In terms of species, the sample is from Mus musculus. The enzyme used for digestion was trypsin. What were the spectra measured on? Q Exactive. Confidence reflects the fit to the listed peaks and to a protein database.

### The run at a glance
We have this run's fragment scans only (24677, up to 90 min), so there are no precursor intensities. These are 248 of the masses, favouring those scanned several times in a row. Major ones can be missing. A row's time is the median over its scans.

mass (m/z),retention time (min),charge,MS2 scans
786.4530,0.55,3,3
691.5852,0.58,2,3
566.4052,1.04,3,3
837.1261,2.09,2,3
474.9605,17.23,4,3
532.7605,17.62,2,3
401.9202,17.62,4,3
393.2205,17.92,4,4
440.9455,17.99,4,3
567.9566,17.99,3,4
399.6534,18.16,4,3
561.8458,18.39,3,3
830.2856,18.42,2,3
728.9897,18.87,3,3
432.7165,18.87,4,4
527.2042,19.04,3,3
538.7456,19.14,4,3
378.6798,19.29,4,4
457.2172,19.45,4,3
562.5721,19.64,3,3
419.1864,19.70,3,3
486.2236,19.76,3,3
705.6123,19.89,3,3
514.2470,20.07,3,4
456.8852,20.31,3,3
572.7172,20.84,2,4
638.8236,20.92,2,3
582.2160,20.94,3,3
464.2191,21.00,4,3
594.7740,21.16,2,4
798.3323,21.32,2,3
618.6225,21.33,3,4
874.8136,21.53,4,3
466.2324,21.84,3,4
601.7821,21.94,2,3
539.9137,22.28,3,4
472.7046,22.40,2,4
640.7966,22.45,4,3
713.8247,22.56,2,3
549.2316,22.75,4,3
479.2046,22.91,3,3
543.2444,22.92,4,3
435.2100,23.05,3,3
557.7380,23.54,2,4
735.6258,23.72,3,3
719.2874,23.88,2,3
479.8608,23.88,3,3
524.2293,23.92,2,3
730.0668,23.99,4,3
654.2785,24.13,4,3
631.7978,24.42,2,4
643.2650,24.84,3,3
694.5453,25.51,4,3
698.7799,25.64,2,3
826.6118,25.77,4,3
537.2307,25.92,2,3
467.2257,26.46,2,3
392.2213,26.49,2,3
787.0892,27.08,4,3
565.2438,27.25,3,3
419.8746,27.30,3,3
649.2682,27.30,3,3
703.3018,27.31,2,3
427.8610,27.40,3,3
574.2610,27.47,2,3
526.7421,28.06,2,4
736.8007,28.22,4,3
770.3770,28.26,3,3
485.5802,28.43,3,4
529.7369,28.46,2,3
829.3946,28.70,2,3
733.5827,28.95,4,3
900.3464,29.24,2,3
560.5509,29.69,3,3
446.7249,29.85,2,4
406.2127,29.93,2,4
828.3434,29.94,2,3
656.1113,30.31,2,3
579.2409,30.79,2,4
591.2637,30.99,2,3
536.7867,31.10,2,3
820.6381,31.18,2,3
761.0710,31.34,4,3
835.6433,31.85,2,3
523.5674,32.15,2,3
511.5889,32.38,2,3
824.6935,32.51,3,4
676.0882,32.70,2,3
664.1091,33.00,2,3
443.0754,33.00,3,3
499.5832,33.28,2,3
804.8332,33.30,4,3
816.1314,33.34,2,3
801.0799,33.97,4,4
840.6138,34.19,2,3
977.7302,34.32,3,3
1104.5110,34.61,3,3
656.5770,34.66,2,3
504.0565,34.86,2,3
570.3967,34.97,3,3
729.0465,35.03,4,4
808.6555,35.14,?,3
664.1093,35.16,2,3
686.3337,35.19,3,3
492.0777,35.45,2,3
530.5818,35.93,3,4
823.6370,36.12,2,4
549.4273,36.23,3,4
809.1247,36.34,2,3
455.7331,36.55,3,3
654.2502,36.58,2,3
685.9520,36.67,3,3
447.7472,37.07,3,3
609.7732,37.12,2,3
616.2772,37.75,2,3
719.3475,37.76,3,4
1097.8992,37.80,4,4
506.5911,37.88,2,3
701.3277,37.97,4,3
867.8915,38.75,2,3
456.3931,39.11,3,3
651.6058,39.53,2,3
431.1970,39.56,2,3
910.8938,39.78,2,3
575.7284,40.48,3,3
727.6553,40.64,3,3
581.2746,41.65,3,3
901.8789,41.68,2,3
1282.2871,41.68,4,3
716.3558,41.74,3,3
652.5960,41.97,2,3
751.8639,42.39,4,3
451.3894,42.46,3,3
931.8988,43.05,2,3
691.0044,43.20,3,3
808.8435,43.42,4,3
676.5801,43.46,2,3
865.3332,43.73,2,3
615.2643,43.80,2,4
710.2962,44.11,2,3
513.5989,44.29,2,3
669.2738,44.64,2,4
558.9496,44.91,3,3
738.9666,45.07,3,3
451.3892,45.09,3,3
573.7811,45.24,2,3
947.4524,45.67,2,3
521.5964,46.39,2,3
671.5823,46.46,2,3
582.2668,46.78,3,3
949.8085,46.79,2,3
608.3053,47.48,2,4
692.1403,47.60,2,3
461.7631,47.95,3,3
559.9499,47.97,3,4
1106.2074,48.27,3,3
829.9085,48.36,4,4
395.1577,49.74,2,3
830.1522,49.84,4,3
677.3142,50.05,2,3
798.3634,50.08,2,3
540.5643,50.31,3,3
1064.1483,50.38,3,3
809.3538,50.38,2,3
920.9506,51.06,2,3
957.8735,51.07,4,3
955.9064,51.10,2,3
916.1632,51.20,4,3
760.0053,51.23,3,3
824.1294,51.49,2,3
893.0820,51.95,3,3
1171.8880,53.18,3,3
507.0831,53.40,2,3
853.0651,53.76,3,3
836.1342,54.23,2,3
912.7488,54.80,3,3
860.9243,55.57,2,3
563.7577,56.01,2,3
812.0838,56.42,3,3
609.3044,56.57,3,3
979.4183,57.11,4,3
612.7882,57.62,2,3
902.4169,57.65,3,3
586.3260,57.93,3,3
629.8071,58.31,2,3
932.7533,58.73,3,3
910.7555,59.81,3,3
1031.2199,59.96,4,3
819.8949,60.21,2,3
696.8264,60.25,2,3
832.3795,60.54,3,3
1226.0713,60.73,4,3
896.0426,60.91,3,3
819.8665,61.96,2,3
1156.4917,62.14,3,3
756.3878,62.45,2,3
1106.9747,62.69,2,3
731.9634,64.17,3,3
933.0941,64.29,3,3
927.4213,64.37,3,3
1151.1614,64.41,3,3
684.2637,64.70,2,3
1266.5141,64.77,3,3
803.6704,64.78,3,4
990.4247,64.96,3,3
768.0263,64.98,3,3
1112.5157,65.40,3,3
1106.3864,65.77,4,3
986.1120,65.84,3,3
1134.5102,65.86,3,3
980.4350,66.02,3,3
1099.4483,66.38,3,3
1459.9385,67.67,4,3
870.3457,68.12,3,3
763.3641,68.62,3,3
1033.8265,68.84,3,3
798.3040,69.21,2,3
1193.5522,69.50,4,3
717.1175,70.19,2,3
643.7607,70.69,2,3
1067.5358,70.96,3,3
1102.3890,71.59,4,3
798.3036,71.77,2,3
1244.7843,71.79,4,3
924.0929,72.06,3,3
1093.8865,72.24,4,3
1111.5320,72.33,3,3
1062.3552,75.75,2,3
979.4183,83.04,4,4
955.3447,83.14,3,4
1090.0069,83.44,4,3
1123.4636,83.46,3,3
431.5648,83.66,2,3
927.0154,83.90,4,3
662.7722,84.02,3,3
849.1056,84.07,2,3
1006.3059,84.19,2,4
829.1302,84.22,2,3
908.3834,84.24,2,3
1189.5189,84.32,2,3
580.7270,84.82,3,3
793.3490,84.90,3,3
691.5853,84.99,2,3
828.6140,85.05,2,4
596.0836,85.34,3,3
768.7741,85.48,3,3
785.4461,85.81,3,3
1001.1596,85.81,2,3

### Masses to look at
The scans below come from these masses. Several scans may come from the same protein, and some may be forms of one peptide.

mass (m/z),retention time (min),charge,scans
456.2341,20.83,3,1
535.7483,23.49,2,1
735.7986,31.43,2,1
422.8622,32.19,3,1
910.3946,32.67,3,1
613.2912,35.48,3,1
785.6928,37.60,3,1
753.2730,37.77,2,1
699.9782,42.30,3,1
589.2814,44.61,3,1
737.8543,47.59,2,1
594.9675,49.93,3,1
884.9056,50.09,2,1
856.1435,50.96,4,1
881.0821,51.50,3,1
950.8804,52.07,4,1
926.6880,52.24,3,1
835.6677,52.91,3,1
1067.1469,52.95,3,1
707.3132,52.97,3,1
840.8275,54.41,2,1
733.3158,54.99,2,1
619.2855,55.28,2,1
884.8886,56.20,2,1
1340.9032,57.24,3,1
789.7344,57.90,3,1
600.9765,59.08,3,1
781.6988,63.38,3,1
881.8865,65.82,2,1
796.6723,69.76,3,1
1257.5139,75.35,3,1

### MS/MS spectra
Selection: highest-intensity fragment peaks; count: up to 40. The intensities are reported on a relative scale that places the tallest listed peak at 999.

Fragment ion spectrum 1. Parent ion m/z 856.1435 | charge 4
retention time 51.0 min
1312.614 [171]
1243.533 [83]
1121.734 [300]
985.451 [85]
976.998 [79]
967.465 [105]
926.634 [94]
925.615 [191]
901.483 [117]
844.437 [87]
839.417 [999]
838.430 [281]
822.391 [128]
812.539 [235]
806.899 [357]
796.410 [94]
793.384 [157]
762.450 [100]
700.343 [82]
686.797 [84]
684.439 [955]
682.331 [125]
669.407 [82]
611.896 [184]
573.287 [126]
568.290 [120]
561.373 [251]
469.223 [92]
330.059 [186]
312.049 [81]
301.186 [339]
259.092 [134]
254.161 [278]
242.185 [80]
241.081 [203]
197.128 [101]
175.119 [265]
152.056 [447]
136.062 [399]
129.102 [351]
Fragment matches:
175.119	y(1)
254.161	b(2)
561.373	y(10)++
611.896	y(11)++
669.407	y(12)++
684.439	y(6)
686.797	b(11)++
762.450	y(14)++
812.539	y(7)
925.615	y(8)
985.451	b(8)
1121.734	y(10)
1243.533	b(10)
Top hit: RPSKEEEEEEEES(ph)DDADDTPVLKPVSLLR
Posterior probability: 0.90

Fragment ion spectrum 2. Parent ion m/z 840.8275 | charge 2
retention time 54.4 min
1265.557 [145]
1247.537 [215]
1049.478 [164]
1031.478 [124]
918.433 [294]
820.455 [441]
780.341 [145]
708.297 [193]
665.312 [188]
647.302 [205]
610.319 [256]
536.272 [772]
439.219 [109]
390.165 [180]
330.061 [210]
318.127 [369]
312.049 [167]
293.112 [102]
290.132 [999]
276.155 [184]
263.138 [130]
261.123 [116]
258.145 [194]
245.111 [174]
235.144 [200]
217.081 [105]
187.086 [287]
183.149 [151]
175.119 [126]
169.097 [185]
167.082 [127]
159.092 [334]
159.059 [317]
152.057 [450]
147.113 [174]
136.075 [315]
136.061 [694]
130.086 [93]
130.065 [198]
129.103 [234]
Fragment matches:
129.103	y(1)-H2O
130.086	y(1)-NH3
136.075	imm. Y
147.113	y(1)
159.092	imm. W
217.081	int(SE)
258.145	y(2)-H2O
261.123	int(PY)
276.155	y(2)
290.132	a(2)
293.112	int(YE)
318.127	b(2)
390.165	int(EPY)
439.219	y(3)
536.272	y(4)
647.302	y(5)-H2O
665.312	y(5)
780.341	y(6)
1049.478	y(9)-H3PO4
1265.557	y(11)-H3PO4
Top hit: MWSES(ph)SLDEPYEK
Posterior probability: 0.65
Could also be: MWSESS(ph)LDEPYEK [0.30]

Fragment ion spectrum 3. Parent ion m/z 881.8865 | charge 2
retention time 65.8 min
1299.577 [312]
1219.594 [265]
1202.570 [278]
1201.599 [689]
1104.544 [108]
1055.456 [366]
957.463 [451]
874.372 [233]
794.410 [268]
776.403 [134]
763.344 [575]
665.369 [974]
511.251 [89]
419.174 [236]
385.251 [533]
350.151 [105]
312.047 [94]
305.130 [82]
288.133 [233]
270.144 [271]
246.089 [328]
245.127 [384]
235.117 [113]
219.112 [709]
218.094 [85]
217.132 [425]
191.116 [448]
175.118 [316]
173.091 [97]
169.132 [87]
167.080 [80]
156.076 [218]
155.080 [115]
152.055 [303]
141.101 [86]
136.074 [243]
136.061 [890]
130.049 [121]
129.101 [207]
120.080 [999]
Fragment matches:
120.080	imm. F
136.074	imm. Y
175.118	y(1)
191.116	a(2)
217.132	int(PF-CO)
218.094	int(MN-CO)
219.112	b(2)
245.127	int(PF)
246.089	int(MN)
350.151	b(3)
385.251	y(3)
665.369	y(6)-H3PO4
763.344	y(6)
794.410	y(7)-H3PO4
874.372	y(7)-H2O
957.463	y(8)-H3PO4
1055.456	y(8)
1104.544	y(9)-H3PO4
1201.599	y(10)-H3PO4
1299.577	y(10)
Top hit: FAMNPFYEPNS(ph)PIR
Posterior probability: 0.99

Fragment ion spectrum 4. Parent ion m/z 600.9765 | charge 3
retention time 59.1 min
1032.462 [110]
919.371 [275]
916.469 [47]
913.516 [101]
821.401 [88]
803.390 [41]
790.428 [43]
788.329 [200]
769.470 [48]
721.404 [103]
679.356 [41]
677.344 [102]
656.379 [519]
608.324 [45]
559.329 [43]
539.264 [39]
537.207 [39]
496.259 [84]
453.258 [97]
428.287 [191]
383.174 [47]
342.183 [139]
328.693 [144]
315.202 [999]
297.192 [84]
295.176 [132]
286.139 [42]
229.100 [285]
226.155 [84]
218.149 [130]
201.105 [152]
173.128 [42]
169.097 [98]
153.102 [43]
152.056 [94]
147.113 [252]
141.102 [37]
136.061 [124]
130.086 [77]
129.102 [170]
Fragment matches:
129.102	y(1)-H2O
130.086	y(1)-NH3
141.102	int(PA-CO)
147.113	y(1)
169.097	int(PA)
201.105	int(PM-CO)
218.149	y(2)
226.155	int(PK)
229.100	int(PM)
297.192	y(3)-H2O
315.202	y(3)
328.693	y(6)++
342.183	int(LPM)
383.174	int(PPGM)
428.287	y(4)
496.259	int(PPGMI)
537.207	b(5)
559.329	y(5)
608.324	int(PKPPGM)
656.379	y(6)
769.470	y(7)
788.329	b(8)
821.401	b(9)-H3PO4
919.371	b(9)
1032.462	b(10)
Top hit: GSS(ph)PKPPGMILPMIPAK
Posterior probability: 0.80
Could also be: GS(ph)SPKPPGMILPMIPAK [0.15]

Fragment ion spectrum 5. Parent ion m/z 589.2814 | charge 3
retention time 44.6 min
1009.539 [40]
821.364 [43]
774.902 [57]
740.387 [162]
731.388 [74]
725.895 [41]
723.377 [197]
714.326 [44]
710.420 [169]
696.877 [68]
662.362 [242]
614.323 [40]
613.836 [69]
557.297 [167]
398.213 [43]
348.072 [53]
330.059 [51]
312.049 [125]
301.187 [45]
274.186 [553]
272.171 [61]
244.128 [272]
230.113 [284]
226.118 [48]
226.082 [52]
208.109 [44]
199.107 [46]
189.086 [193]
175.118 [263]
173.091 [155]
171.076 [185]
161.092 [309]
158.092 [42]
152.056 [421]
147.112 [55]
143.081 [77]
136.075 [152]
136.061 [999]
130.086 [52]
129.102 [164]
Fragment matches:
158.092	y(1)-NH3
161.092	a(2)
171.076	b(2)-H2O
175.118	y(1)
189.086	b(2)
274.186	y(2)
557.297	y(9)++
613.836	y(10)++
662.362	y(11)++
696.877	y(12)-H3PO4++
710.420	y(6)
740.387	y(13)-H3PO4++
Top hit: TSSS(ph)PLSC(cam)RPLPEVR
Posterior probability: 0.95

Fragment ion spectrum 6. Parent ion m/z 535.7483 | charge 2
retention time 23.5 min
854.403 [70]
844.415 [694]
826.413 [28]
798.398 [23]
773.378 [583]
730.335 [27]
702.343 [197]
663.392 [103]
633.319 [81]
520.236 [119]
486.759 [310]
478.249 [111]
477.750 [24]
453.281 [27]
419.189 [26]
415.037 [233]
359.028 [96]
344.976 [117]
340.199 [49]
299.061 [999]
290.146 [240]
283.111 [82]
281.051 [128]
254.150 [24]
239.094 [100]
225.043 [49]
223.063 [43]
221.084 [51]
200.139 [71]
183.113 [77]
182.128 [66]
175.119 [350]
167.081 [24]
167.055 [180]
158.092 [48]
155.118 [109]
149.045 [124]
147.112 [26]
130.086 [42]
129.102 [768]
Fragment matches:
158.092	y(1)-NH3
175.119	y(1)
182.128	b(2)-H2O
183.113	b(2)-NH3
200.139	b(2)
254.150	b(3)-NH3
290.146	y(2)
340.199	b(4)-H3PO4
419.189	y(3)
453.281	b(5)-H3PO4
486.759	precursor-H3PO4++
520.236	y(4)
633.319	y(5)
702.343	y(6)-H3PO4
773.378	y(7)-H3PO4
798.398	b(8)-H3PO4
844.415	y(8)-H3PO4
Top hit: KAAS(ph)LTEDR
Posterior probability: 0.99

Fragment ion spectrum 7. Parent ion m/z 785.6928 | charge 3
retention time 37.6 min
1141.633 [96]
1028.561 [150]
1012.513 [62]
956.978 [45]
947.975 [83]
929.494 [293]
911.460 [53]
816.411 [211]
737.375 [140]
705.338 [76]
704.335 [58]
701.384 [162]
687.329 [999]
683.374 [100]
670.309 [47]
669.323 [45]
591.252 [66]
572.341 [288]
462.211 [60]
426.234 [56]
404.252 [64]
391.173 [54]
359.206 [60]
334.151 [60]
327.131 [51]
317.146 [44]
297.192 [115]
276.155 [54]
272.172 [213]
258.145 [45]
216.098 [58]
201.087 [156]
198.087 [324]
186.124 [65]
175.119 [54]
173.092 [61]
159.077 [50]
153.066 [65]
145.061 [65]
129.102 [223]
Fragment matches:
129.102	y(1)-H2O
145.061	b(2)
159.077	int(SA)
173.092	int(AE-CO)
186.124	int(GK)
198.087	b(3)-H2O
201.087	int(AE)
216.098	b(3)
258.145	y(2)-H2O
276.155	y(2)
297.192	int(PAK)
327.131	b(4)-H2O
404.252	y(3)
426.234	int(EPAK)
572.341	y(5)
683.374	y(6)-H2O
701.384	y(6)
816.411	y(7)
929.494	y(8)
956.978	y(18)-H3PO4++
1028.561	y(9)
Top hit: GSAEGS(ph)SDEEGKLVIDEPAKEK
Posterior probability: 0.50
Could also be: GSAEGSS(ph)DEEGKLVIDEPAKEK [0.45]

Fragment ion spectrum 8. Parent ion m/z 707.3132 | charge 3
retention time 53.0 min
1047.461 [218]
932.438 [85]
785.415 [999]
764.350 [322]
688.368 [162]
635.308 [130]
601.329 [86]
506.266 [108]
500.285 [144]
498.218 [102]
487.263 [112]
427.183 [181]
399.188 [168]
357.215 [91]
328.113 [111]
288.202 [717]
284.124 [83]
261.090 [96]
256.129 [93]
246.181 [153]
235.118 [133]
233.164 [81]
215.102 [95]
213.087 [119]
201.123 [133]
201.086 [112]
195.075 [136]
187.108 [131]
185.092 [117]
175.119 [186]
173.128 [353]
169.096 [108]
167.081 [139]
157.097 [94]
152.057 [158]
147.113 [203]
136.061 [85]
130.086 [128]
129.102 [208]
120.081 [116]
Fragment matches:
157.097	int(PS-CO)
167.081	int(PS-H2O)
173.128	a(2)
175.119	y(1)
185.092	int(PS)
201.123	b(2)
213.087	int(PD)
235.118	int(PH)
288.202	y(2)
498.218	int(PSTPD)
500.285	y(4)
601.329	y(5)
688.368	y(6)
785.415	y(7)
932.438	b(8)-H3PO4
Top hit: SLPHWNS(ph)QSSMPSTPDLR
Posterior probability: 0.35
Could also be: SLPHWNSQSS(ph)MPSTPDLR [0.30]; SLPHWNSQS(ph)SMPSTPDLR [0.20]

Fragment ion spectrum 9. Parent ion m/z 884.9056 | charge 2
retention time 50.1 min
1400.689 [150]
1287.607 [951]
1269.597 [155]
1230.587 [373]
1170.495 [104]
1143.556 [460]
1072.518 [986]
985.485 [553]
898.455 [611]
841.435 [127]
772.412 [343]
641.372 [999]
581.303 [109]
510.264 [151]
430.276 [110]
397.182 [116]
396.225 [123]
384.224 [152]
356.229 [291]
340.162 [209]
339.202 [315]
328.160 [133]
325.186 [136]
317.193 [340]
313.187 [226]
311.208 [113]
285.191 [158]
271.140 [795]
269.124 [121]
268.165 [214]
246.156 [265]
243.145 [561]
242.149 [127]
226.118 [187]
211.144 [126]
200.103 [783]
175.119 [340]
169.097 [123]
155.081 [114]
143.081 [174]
Fragment matches:
143.081	b(2)
175.119	y(1)
200.103	b(3)
242.149	int(GAL)
243.145	a(4)
246.156	y(2)
271.140	b(4)
313.187	int(AGAL)
317.193	y(3)
325.186	int(PNL)
356.229	a(5)
384.224	b(5)
396.225	int(PNLA)
430.276	y(4)
510.264	b(7)-H2O
581.303	b(8)-H2O
641.372	y(6)
772.412	y(7)
841.435	y(8)-H3PO4
898.455	y(9)-H3PO4
985.485	y(10)-H3PO4
1072.518	y(11)-H3PO4
1143.556	y(12)-H3PO4
1170.495	y(11)
1230.587	y(13)-H3PO4
1287.607	y(14)-H3PO4
1400.689	y(15)-H3PO4
Top hit: AAGALGSASSGS(ph)MPNLAAR
Posterior probability: 0.99

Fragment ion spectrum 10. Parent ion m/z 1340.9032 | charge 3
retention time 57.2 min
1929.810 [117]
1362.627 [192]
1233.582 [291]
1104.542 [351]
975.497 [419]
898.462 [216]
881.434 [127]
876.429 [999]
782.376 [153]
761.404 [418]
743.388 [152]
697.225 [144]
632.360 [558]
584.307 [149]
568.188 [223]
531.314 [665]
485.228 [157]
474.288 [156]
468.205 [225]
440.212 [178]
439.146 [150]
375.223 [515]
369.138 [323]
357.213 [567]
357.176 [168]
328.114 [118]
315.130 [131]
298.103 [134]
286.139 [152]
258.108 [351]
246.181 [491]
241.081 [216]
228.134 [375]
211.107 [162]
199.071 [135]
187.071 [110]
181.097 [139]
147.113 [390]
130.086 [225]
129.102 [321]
Fragment matches:
129.102	y(1)-H2O
130.086	y(1)-NH3
147.113	y(1)
187.071	int(GE)
211.107	b(2)-NH3
228.134	b(2)
246.181	y(2)
258.108	int(QE)
286.139	int(GVE)
315.130	int(QGE)
357.176	int(VQE)
357.213	y(3)-H2O
375.223	y(3)
468.205	b(5)-NH3
474.288	y(4)
531.314	y(5)
584.307	b(6)
632.360	y(6)
743.388	y(7)-H2O
761.404	y(7)
876.429	y(8)
881.434	b(9)-NH3
898.462	b(9)
975.497	y(9)
1104.542	y(10)
1233.582	y(11)
1362.627	y(12)
Top hit: VQGEAVSNIQENTQT(ph)PTVQEES(ph)EEEEVDETGVEVK
Posterior probability: 0.40
Could also be: VQGEAVSNIQENTQT(ph)PT(ph)VQEESEEEEVDETGVEVK [0.15]; VQGEAVSNIQENT(ph)QT(ph)PTVQEESEEEEVDETGVEVK [0.15]; VQGEAVSNIQENTQTPT(ph)VQEES(ph)EEEEVDETGVEVK [0.10]

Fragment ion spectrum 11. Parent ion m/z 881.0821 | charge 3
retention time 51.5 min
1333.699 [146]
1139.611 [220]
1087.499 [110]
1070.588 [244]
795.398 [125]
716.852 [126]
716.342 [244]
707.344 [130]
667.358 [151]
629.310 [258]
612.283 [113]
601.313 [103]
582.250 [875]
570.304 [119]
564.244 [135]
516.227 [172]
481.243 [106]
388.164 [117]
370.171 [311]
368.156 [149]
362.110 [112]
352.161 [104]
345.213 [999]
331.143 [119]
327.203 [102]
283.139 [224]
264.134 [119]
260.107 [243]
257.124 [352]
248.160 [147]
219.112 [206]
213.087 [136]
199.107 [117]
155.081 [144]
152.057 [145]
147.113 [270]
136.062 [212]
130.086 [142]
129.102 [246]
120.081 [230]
Fragment matches:
129.102	y(1)-H2O
130.086	y(1)-NH3
147.113	y(1)
155.081	int(PG)
199.107	int(PT)
213.087	int(PD)
248.160	y(2)
257.124	int(QAG)
260.107	b(2)
283.139	int(PGQ)
327.203	y(3)-H2O
331.143	b(3)
345.213	y(3)
362.110	int(PPS(ph))
370.171	int(PGQS)
388.164	b(4)
516.227	b(5)
570.304	y(12)-H3PO4++
582.250	int(PGQSPD)
601.313	a(6)
612.283	b(6)-NH3
629.310	b(6)
667.358	y(14)-H3PO4++
707.344	y(14)-H2O++
716.342	y(14)++
1070.588	y(11)
1139.611	y(12)-H3PO4
1333.699	y(14)-H3PO4
Top hit: MQAGQIPGQSPDPPS(ph)PGTGSVNIPTK
Posterior probability: 0.85

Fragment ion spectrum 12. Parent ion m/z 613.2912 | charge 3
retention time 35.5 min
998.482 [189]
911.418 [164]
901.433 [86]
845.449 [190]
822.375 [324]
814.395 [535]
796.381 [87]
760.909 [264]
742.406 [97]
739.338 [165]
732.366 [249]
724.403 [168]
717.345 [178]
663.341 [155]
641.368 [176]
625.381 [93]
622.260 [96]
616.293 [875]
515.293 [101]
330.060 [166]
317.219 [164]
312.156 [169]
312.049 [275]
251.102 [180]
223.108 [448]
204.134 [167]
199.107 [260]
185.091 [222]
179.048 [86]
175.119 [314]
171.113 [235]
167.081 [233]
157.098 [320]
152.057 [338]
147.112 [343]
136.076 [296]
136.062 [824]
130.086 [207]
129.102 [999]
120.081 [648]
Fragment matches:
129.102	y(1)-H2O
130.086	y(1)-NH3
147.112	y(1)
616.293	y(5)
622.260	b(6)-H2O
641.368	b(7)-H3PO4
717.345	y(6)
739.338	b(7)
742.406	b(8)-H3PO4
796.381	y(7)-H2O
814.395	y(7)
822.375	b(8)-H2O
901.433	y(8)
998.482	y(9)
Top hit: KGS(ph)LSSVTPSPTPENEK
Posterior probability: 0.50
Could also be: KGSLS(ph)SVTPSPTPENEK [0.25]; KGSLSS(ph)VTPSPTPENEK [0.15]

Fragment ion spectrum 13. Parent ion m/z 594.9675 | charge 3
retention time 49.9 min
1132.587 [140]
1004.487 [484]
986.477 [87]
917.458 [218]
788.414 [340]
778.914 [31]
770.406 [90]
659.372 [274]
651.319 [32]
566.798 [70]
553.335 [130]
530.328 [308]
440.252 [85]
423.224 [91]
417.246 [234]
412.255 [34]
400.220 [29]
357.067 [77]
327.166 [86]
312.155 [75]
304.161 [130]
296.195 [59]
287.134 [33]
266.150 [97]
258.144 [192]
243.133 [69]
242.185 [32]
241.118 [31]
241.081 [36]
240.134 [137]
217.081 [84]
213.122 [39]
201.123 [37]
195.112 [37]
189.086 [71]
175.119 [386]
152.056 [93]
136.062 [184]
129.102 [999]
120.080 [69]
Fragment matches:
175.119	y(1)
189.086	int(SE-CO)
217.081	int(SE)
240.134	b(2)-H2O
241.118	b(2)-NH3
242.185	int(IK)
243.133	int(EL)
258.144	b(2)
287.134	y(2)-NH3
304.161	y(2)
327.166	b(3)-H3PO4
400.220	y(3)-NH3
417.246	y(3)
440.252	b(4)-H3PO4
530.328	y(4)
553.335	b(5)-H3PO4
566.798	y(9)++
651.319	b(5)
659.372	y(5)
770.406	y(6)-H2O
778.914	y(13)-H3PO4++
788.414	y(6)
917.458	y(7)
986.477	y(8)-H2O
1004.487	y(8)
1132.587	y(9)
Top hit: KES(ph)IIKSEEELLER
Posterior probability: 0.99

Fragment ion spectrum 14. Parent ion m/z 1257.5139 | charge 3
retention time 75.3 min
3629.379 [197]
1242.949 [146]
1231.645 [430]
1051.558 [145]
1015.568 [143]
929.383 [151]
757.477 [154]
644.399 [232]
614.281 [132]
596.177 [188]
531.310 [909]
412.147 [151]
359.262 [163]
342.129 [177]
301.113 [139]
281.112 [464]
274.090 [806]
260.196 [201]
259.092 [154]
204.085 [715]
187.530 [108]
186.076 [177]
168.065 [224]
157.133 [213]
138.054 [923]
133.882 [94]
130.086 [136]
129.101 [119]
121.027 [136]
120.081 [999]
Fragment matches: no assignments
Top hit: not identified

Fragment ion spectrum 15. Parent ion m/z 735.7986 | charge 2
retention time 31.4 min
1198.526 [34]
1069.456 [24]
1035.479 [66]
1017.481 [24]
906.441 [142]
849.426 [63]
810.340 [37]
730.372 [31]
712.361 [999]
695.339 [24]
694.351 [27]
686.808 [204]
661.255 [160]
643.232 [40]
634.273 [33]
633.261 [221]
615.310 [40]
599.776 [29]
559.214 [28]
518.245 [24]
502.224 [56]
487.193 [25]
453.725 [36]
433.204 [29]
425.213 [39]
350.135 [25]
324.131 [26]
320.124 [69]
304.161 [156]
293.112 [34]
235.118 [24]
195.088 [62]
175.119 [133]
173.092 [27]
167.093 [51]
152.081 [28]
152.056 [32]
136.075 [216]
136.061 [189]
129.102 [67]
Fragment matches:
136.075	imm. Y
167.093	int(GH-CO)
175.119	y(1)
195.088	int(GH)
235.118	int(HP)
293.112	int(YE)
304.161	y(2)
320.124	b(3)-H2O
324.131	int(EGH)
350.135	int(YEG)
425.213	y(7)-H3PO4++
433.204	y(3)
453.725	y(8)-H3PO4++
487.193	int(YEGH)
502.224	y(4)-H3PO4
518.245	y(9)-H3PO4++
599.776	y(10)-H3PO4++
615.310	y(5)-H3PO4
633.261	a(6)
661.255	b(6)
686.808	precursor-H3PO4++
712.361	y(6)-H3PO4
810.340	y(6)
849.426	y(7)-H3PO4
906.441	y(8)-H3PO4
1035.479	y(9)-H3PO4
1069.456	b(10)-H3PO4
Top hit: SSYEGHPLS(ph)EER
Posterior probability: 0.99

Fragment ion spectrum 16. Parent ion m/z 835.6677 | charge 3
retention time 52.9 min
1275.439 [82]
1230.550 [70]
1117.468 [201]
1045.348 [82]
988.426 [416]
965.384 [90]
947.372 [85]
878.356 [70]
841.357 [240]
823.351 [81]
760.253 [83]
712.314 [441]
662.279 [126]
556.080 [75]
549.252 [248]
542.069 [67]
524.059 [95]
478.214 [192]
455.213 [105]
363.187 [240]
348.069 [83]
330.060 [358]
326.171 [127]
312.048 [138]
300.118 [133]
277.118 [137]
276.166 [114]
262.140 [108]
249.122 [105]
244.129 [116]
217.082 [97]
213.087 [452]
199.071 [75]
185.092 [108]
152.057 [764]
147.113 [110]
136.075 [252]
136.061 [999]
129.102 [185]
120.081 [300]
Fragment matches:
120.081	imm. F
129.102	y(1)-H2O
136.075	imm. Y
147.113	y(1)
185.092	int(SP)
199.071	int(SE-H2O)
213.087	int(PD)
217.082	int(SE)
244.129	b(2)
249.122	int(EF-CO)
262.140	y(2)
277.118	int(EF)
300.118	int(SPD)
326.171	int(PDL)
363.187	y(3)
455.213	int(PDLE)
478.214	y(4)
549.252	y(5)
662.279	b(6)-H3PO4
712.314	y(6)
760.253	b(6)
823.351	y(7)-H2O
841.357	y(7)
878.356	b(8)-H3PO4
965.384	b(9)-H3PO4
988.426	y(8)
1045.348	b(9)-H2O
1117.468	y(9)
1230.550	y(10)
1275.439	b(11)
Top hit: KDS(ph)EGYSESPDLEFEYADTDK
Posterior probability: 0.95

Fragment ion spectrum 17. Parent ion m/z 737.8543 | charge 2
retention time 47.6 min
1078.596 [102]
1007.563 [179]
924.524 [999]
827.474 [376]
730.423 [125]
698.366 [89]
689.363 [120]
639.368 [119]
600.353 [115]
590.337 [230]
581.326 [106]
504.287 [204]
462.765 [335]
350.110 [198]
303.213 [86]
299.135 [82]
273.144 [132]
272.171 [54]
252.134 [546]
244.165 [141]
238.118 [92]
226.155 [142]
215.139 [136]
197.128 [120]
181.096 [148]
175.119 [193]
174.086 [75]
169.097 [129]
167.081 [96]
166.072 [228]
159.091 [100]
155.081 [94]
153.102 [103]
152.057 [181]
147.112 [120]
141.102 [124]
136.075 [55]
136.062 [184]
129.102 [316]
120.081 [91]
Fragment matches:
174.086	a(2)
175.119	y(1)
299.135	b(3)
350.110	int(PAT(ph))
462.765	y(8)++
504.287	y(9)-H3PO4++
730.423	y(6)
827.474	y(7)
924.524	y(8)
1007.563	y(9)-H3PO4
1078.596	y(10)-H3PO4
Top hit: NSPAT(ph)PPNTLNLR
Posterior probability: 0.99

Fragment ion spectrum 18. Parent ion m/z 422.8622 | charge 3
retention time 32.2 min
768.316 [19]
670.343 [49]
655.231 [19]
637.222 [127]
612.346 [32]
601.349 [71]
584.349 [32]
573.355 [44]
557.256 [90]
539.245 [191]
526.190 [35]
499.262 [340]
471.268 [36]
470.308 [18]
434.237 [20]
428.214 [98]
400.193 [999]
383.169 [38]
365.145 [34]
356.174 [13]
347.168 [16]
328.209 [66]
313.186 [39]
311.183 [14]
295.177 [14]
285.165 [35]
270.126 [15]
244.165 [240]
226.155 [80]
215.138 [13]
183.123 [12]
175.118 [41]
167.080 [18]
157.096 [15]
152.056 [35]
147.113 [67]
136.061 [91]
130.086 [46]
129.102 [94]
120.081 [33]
Fragment matches:
129.102	y(1)-H2O
130.086	y(1)-NH3
147.113	y(1)
157.096	y(3)-H3PO4++
226.155	y(2)-H2O
244.165	y(2)
285.165	b(3)
313.186	y(3)-H3PO4
383.169	b(4)-NH3
400.193	b(4)
428.214	y(4)-H3PO4
471.268	a(5)
499.262	b(5)
526.190	y(4)
557.256	y(5)-H3PO4
584.349	a(6)
612.346	b(6)
637.222	y(5)-H2O
655.231	y(5)
670.343	y(6)-H3PO4
768.316	y(6)
Top hit: RAGDVLEDS(ph)PK
Posterior probability: 0.99

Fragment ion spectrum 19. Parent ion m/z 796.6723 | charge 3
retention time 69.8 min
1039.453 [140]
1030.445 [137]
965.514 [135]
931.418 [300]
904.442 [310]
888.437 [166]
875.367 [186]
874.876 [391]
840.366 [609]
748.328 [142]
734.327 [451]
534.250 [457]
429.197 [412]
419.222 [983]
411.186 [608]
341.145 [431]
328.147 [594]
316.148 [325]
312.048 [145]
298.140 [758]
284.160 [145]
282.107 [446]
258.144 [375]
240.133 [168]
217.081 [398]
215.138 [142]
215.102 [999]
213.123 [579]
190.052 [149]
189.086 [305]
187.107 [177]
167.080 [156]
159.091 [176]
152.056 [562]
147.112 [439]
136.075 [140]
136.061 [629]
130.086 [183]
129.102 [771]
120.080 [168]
Fragment matches:
120.080	imm. F
129.102	y(1)-H2O
130.086	y(1)-NH3
147.112	y(1)
159.091	imm. W
187.107	int(VD-CO)
189.086	int(DT-CO)
213.123	b(2)
215.102	int(VD)
215.138	int(TL)
217.081	int(DT)
258.144	y(2)-NH3
298.140	int(VDT-H2O)
316.148	int(VDT)
328.147	b(3)
411.186	b(4)-H2O
419.222	y(4)
429.197	b(4)
534.250	y(5)
734.327	y(12)++
840.366	y(14)++
874.876	y(15)-H3PO4++
904.442	y(8)
931.418	y(16)-H3PO4++
1039.453	y(18)-H3PO4++
Top hit: (ac)-AVDTLS(ph)PDWDFDRVDDGSQK
Posterior probability: 0.99

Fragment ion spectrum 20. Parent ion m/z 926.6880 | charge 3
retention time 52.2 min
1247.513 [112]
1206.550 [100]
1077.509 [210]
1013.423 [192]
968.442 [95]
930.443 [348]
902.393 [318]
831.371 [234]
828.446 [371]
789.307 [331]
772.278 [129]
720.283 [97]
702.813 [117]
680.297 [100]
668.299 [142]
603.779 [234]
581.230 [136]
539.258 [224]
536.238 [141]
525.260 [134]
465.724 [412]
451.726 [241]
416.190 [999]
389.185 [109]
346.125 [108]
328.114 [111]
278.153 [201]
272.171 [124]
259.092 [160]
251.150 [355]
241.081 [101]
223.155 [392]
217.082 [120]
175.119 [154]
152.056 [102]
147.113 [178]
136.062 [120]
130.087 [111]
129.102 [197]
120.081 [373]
Fragment matches:
120.081	imm. F
129.102	y(1)-H2O
130.087	y(1)-NH3
147.113	y(1)
223.155	a(2)
241.081	int(EE-H2O)
251.150	b(2)
259.092	int(EE)
278.153	y(2)
389.185	y(3)-H2O
416.190	b(7)++
465.724	b(8)++
536.238	y(4)
539.258	b(9)++
603.779	b(10)++
668.299	b(11)++
702.813	b(12)-H3PO4++
720.283	y(6)-H3PO4
831.371	b(7)
930.443	b(8)
1077.509	b(9)
1206.550	b(10)
Top hit: HIVNHDDVFEES(ph)EELSS(ph)DEEMK
Posterior probability: 0.40
Could also be: HIVNHDDVFEESEELS(ph)S(ph)DEEMK [0.30]; HIVNHDDVFEES(ph)EELS(ph)SDEEMK [0.30]

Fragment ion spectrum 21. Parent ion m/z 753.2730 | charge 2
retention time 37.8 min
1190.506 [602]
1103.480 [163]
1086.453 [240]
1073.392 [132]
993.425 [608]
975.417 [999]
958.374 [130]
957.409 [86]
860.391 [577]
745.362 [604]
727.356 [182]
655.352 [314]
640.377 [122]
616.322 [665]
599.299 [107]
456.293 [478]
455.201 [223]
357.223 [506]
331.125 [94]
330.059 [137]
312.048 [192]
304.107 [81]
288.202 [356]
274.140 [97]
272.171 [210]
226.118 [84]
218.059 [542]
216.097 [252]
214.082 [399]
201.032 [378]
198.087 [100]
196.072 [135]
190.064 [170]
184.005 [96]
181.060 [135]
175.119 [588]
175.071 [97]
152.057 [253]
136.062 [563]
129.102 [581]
Fragment matches:
175.119	y(1)
190.064	a(2)
198.087	int(SQ-H2O)
216.097	int(SQ)
218.059	b(2)
288.202	y(2)
331.125	int(SQD)
357.223	y(3)-H3PO4
455.201	y(3)
456.293	y(4)-H3PO4
616.322	y(5)-H3PO4
745.362	y(6)-H3PO4
860.391	y(7)-H3PO4
958.374	y(7)
975.417	y(8)-H3PO4
1073.392	y(8)
1103.480	y(9)-H3PO4
1190.506	y(10)-H3PO4
Top hit: GC(cam)SQDDEC(cam)VS(ph)LR
Posterior probability: 0.99

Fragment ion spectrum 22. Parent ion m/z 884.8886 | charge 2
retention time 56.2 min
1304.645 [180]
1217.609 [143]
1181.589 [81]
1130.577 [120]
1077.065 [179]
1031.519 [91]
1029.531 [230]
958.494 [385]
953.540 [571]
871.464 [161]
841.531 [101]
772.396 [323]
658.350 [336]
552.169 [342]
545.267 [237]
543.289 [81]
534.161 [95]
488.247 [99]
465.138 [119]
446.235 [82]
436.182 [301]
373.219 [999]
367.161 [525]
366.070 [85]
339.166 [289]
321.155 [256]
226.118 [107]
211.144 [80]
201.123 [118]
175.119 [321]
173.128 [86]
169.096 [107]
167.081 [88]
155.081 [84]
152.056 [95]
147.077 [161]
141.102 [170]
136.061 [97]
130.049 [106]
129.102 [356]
Fragment matches:
175.119	y(1)
366.070	b(3)
367.161	b(4)-H3PO4
373.219	y(3)
465.138	b(4)
488.247	y(4)
534.161	b(5)-H2O
545.267	y(5)
552.169	b(5)
658.350	y(6)
772.396	y(7)
871.464	y(8)
958.494	y(9)
1029.531	y(10)
1130.577	y(11)
1217.609	y(12)
1304.645	y(13)
Top hit: (pyro)-QSS(ph)VSSTASVNLGDPTR
Posterior probability: 0.65
Could also be: (pyro)-QS(ph)SVSSTASVNLGDPTR [0.35]

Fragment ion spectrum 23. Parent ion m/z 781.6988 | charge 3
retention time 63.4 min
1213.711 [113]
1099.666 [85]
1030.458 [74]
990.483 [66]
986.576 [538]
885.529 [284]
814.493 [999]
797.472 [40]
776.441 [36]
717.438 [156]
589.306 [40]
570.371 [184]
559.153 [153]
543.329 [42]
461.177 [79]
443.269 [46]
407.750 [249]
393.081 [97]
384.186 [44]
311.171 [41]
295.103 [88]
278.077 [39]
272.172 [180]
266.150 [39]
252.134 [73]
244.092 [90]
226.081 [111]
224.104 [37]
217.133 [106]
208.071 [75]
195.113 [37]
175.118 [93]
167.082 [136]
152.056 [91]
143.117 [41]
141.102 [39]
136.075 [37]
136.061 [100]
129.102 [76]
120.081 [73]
Fragment matches:
120.081	imm. F
175.118	y(1)
226.081	b(2)-H2O
244.092	b(2)
272.172	y(2)
384.186	int(PTAN)
393.081	b(3)-H2O
407.750	y(7)++
443.269	y(8)++
543.329	int(PFGLK)
570.371	y(5)
717.438	y(6)
776.441	y(15)-H3PO4++
797.472	y(7)-NH3
814.493	y(7)
885.529	y(8)
986.576	y(9)
1099.666	y(10)
1213.711	y(11)
Top hit: ENS(ph)PSVS(ph)PTANITAPFGLKPR
Posterior probability: 0.85
Could also be: ENSPS(ph)VS(ph)PTANITAPFGLKPR [0.05]

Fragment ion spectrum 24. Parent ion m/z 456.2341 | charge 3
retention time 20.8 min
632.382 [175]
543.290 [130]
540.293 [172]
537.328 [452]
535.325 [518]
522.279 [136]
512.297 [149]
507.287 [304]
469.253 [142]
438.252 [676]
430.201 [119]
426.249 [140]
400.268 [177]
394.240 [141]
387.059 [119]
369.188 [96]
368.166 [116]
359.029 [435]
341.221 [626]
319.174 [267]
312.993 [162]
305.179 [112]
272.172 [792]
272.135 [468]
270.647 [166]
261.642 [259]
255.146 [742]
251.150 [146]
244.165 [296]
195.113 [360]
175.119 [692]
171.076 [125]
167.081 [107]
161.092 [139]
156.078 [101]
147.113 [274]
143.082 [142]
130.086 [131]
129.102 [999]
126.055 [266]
Fragment matches:
129.102	y(1)-H2O
130.086	y(1)-NH3
147.113	y(1)
244.165	y(2)
270.647	b(5)-H3PO4++
272.135	b(2)
319.174	b(6)-H3PO4++
341.221	y(3)
368.166	b(6)++
469.253	b(4)-H3PO4
535.325	y(5)
540.293	b(5)-H3PO4
632.382	y(6)
Top hit: RDS(ph)KAPPPPPPK
Posterior probability: 0.99

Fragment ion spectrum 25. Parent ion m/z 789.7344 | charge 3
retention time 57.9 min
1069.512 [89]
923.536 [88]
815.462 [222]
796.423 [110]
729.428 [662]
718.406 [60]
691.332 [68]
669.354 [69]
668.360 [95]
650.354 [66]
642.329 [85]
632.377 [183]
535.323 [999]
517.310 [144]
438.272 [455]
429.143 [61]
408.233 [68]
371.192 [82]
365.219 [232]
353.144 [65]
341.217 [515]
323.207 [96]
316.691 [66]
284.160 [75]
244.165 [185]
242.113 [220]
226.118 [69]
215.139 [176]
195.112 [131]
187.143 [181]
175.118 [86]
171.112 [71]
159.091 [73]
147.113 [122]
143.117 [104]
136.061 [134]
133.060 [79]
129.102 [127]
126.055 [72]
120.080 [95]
Fragment matches:
129.102	y(1)-H2O
147.113	y(1)
171.112	y(3)++
187.143	a(2)
195.112	int(PP)
215.139	b(2)
244.165	y(2)
284.160	b(3)-H2O
316.691	y(6)++
323.207	y(3)-H2O
341.217	y(3)
365.219	y(7)++
371.192	b(4)-H3PO4
438.272	y(4)
535.323	y(5)
632.377	y(6)
668.360	b(7)-H3PO4
729.428	y(7)
796.423	b(8)-H3PO4
1069.512	b(11)-H3PO4
Top hit: TLSS(ph)PSLQTDGLTASVPPPPPPK
Posterior probability: 0.40
Could also be: TLS(ph)SPSLQTDGLTASVPPPPPPK [0.20]; TLSSPS(ph)LQTDGLTASVPPPPPPK [0.15]; TLSSPSLQTDGLT(ph)ASVPPPPPPK [0.10]

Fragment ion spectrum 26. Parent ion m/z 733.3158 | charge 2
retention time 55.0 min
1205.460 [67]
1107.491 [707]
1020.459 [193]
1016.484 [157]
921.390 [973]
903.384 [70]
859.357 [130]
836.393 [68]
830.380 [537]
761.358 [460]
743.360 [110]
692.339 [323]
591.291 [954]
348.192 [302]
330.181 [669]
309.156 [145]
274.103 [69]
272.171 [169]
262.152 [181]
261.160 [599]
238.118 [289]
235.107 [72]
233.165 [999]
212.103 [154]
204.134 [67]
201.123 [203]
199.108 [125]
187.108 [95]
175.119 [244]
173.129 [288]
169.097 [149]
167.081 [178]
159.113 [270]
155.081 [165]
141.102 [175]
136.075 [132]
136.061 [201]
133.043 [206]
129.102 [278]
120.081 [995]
Fragment matches:
120.081	imm. F
133.043	imm. C(cam)
159.113	int(SV-CO)
169.097	int(SV-H2O)
175.119	y(1)
187.108	int(SV)
199.108	int(TP)
233.165	a(2)
235.107	int(FS)
261.160	b(2)
262.152	y(2)
330.181	b(3)-H2O
348.192	b(3)
591.291	y(5)
692.339	y(6)
761.358	y(7)-H3PO4
921.390	y(8)-H3PO4
1020.459	y(9)-H3PO4
1107.491	y(10)-H3PO4
1205.460	y(10)
Top hit: LFSVC(cam)S(ph)TPTMSR
Posterior probability: 0.95

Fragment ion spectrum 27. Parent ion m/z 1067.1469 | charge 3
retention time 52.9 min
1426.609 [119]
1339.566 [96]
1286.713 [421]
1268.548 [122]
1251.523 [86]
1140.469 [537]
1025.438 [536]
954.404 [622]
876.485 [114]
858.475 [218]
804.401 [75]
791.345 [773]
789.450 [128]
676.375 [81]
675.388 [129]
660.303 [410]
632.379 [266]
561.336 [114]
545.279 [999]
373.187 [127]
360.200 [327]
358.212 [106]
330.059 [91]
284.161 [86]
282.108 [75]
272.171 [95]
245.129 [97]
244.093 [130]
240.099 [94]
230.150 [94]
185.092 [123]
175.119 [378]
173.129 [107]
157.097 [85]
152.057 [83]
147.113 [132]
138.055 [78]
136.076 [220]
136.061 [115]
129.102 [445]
Fragment matches:
136.076	imm. Y
175.119	y(1)
185.092	b(2)-H2O
230.150	int(TK)
244.093	int(QD)
245.129	int(PF)
358.212	int(PFI)
360.200	y(3)
545.279	y(5)
660.303	y(6)
676.375	b(6)
789.450	b(7)
791.345	y(7)
858.475	b(8)-H2O
876.485	b(8)
954.404	y(8)
1025.438	y(9)
1140.469	y(10)
1251.523	y(11)-NH3
1268.548	y(11)
1339.566	y(12)
1426.609	y(13)
Top hit: TTTKPFISITAQS(ph)STESAQDAYMDGQGQR
Posterior probability: 0.30
Could also be: TTTKPFISIT(ph)AQSSTESAQDAYMDGQGQR [0.25]; TTTKPFISITAQSS(ph)TESAQDAYMDGQGQR [0.20]; TTTKPFIS(ph)ITAQSSTESAQDAYMDGQGQR [0.10]

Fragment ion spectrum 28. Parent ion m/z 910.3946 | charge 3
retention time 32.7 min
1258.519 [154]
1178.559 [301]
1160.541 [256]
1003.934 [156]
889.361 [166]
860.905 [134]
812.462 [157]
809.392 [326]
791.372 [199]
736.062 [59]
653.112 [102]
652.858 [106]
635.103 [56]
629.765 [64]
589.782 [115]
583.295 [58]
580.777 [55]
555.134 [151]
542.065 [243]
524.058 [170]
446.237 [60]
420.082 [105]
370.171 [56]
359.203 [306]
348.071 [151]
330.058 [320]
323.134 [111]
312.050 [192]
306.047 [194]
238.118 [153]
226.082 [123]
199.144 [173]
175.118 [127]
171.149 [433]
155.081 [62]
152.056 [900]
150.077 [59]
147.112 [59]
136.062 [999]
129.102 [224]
Fragment matches:
171.149	a(2)
175.118	y(1)
199.144	b(2)
359.203	y(3)
446.237	y(4)
580.777	y(11)-H3PO4++
583.295	y(5)
629.765	y(11)++
791.372	y(7)-H2O
809.392	y(7)
1003.934	y(19)-H3PO4++
1160.541	y(11)-H3PO4
1258.519	y(11)
Top hit: VVNGPASPSESTSEEPGS(ph)QPEHSPSR
Posterior probability: 0.85

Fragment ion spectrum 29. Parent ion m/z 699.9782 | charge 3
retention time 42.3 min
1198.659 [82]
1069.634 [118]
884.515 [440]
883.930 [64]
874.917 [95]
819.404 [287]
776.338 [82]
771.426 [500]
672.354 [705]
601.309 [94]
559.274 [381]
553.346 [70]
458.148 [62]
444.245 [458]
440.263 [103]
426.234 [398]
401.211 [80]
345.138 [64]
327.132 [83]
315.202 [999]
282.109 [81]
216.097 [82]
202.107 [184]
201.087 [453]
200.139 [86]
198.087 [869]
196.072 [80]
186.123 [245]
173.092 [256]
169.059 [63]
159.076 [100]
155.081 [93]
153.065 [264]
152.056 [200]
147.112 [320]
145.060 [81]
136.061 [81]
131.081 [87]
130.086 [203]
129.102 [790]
Fragment matches:
129.102	y(1)-H2O
130.086	y(1)-NH3
131.081	int(SA-CO)
145.060	b(2)
147.112	y(1)
159.076	int(SA)
173.092	int(AE-CO)
186.123	int(GK)
198.087	b(3)-H2O
200.139	y(2)-H2O
201.087	int(AE)
216.097	b(3)
315.202	y(3)
327.132	b(4)-H2O
345.138	b(4)
426.234	y(4)-H2O
444.245	y(4)
559.274	y(5)
672.354	y(6)
771.426	y(7)
884.515	y(8)
1069.634	y(10)
1198.659	y(11)
Top hit: GSAEGS(ph)SDEEGKLVIDEPAK
Posterior probability: 0.55
Could also be: GSAEGSS(ph)DEEGKLVIDEPAK [0.40]

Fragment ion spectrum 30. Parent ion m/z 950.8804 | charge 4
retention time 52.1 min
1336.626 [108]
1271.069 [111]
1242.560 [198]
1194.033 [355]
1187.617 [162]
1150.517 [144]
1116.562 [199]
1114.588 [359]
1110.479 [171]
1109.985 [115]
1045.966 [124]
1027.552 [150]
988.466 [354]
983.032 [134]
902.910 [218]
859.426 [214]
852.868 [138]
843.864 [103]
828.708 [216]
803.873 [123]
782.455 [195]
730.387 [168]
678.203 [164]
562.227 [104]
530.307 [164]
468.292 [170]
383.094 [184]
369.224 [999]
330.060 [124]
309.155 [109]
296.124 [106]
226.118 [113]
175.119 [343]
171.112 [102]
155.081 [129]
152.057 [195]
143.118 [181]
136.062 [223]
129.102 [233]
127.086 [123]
Fragment matches:
175.119	y(1)
383.094	b(3)
530.307	y(5)
730.387	y(7)
828.708	y(23)+++
859.426	y(8)
988.466	y(9)
1109.985	y(20)++
1110.479	y(20)++ M+1
1116.562	y(10)
1187.617	y(11)
1194.033	y(22)++
1242.560	y(23)++
1271.069	y(24)++
Top hit: NST(ph)PS(ph)EPDSGQGPPAEEEEGEEEAAKEEAEAQGVR
Posterior probability: 0.25
Could also be: NS(ph)TPS(ph)EPDSGQGPPAEEEEGEEEAAKEEAEAQGVR [0.20]; NS(ph)T(ph)PSEPDSGQGPPAEEEEGEEEAAKEEAEAQGVR [0.20]; NST(ph)PSEPDS(ph)GQGPPAEEEEGEEEAAKEEAEAQGVR [0.10]

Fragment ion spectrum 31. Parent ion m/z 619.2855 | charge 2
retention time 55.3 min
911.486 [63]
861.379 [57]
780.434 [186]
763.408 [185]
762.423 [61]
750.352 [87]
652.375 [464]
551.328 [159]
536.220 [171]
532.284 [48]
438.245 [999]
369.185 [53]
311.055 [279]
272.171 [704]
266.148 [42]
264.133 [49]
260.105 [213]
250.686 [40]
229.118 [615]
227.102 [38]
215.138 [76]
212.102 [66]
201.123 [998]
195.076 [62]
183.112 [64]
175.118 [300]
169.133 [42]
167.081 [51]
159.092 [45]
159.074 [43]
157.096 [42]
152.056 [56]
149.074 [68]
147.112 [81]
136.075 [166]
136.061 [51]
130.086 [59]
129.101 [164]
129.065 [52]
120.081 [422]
Fragment matches:
175.118	y(1)
201.123	a(2)
215.138	int(TL)
229.118	b(2)
260.105	int(MQ)
272.171	y(2)
438.245	y(4)-H3PO4
536.220	y(4)
551.328	y(5)-H3PO4
652.375	y(6)-H3PO4
750.352	y(6)
780.434	y(7)-H3PO4
861.379	y(7)-NH3
Top hit: DLMQTLPS(ph)PR
Posterior probability: 0.99

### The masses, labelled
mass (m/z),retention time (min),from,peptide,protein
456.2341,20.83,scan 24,RDS(ph)KAPPPPPPK,Dock5
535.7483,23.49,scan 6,KAAS(ph)LTEDR,Eif4g1
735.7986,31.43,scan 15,SSYEGHPLS(ph)EER,Chgb
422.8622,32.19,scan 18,RAGDVLEDS(ph)PK,Hdgf
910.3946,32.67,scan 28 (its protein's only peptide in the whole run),VVNGPASPSESTSEEPGS(ph)QPEHSPSR,Kndc1 (rests on one peptide)
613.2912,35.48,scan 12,KGS(ph)LSSVTPSPTPENEK (site uncertain),Apbb2
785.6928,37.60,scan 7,GSAEGS(ph)SDEEGKLVIDEPAKEK (site uncertain),Hdgf
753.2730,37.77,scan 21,GC(cam)SQDDEC(cam)VS(ph)LR,Dlgap1
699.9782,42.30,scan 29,GSAEGS(ph)SDEEGKLVIDEPAK (site uncertain),Hdgf
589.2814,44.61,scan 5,TSSS(ph)PLSC(cam)RPLPEVR,Sh3pxd2b
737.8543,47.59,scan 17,NSPAT(ph)PPNTLNLR,Apbb2
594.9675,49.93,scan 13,KES(ph)IIKSEEELLER,Sh3pxd2b
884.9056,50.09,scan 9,AAGALGSASSGS(ph)MPNLAAR,Frmd4a
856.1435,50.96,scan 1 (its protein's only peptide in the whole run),RPSKEEEEEEEES(ph)DDADDTPVLKPVSLLR,Kat6a (rests on one peptide)
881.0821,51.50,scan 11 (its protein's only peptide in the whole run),MQAGQIPGQSPDPPS(ph)PGTGSVNIPTK,Zeb1 (rests on one peptide)
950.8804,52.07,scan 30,NST(ph)PS(ph)EPDSGQGPPAEEEEGEEEAAKEEAEAQGVR (only a guess),"Hdgf, if the peptide is right"
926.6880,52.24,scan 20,HIVNHDDVFEES(ph)EELSS(ph)DEEMK (site uncertain),Erbin
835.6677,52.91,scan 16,KDS(ph)EGYSESPDLEFEYADTDK,Strip1
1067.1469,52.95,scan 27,TTTKPFISITAQS(ph)STESAQDAYMDGQGQR (site uncertain),Dlgap1
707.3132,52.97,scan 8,SLPHWNS(ph)QSSMPSTPDLR (site uncertain),Frmd4a
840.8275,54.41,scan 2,MWSES(ph)SLDEPYEK (site uncertain),Frmd4a
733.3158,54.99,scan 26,LFSVC(cam)S(ph)TPTMSR,Tmf1
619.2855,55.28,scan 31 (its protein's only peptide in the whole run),DLMQTLPS(ph)PR,Chtf18 (rests on one peptide)
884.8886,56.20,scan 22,(pyro)-QSS(ph)VSSTASVNLGDPTR (site uncertain),Erbin
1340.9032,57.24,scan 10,VQGEAVSNIQENTQT(ph)PTVQEES(ph)EEEEVDETGVEVK (only a guess),"Naca, if the peptide is right"
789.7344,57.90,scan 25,TLSS(ph)PSLQTDGLTASVPPPPPPK (site uncertain),Dock5
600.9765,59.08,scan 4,GSS(ph)PKPPGMILPMIPAK (site uncertain),Sh3pxd2b
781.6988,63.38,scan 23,ENS(ph)PSVS(ph)PTANITAPFGLKPR (site uncertain),Lrch1
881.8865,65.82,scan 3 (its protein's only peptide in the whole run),FAMNPFYEPNS(ph)PIR,Trappc2 (rests on one peptide)
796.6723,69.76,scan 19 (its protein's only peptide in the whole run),(ac)-AVDTLS(ph)PDWDFDRVDDGSQK,Washc4 (rests on one peptide)
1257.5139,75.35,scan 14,unknown,-

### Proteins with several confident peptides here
- Scans 2, 8 and 9: 3 peptides of FERM domain-containing protein 4A (Frmd4a, Q8BIE6). These scans cover residues 596-608, 646-663 and 774-792 of its 1020 residues.
- Scans 4, 5 and 13: 3 peptides of SH3 and PX domain-containing protein 2B (Sh3pxd2b, A2AAY5). These scans cover residues 526-539, 549-565 and 766-780 of its 908 residues.
- Scans 7, 18 and 29: 3 peptides of Hepatoma-derived growth factor (Hdgf, P51859). These scans cover residues 127-148 and 157-167 of its 237 residues. Scan 30 may belong here too.
- Scans 12 and 17: 2 peptides of Amyloid beta precursor protein binding family B member 2 (Apbb2, Q9DBR4). These scans cover residues 30-42 and 332-348 of its 760 residues.
- Scans 20 and 22: 2 peptides of Erbin (Erbin, Q80TH2). These scans cover residues 584-605 and 1075-1091 of its 1402 residues.
- Scans 21 and 27: 2 peptides of Disks large-associated protein 1 (Dlgap1, Q9D415). These scans cover residues 507-518 and 565-593 of its 992 residues.
- Scans 24 and 25: 2 peptides of Dedicator of cytokinesis protein 5 (Dock5, B2RY04). These scans cover residues 1799-1821 and 1843-1854 of its 1868 residues.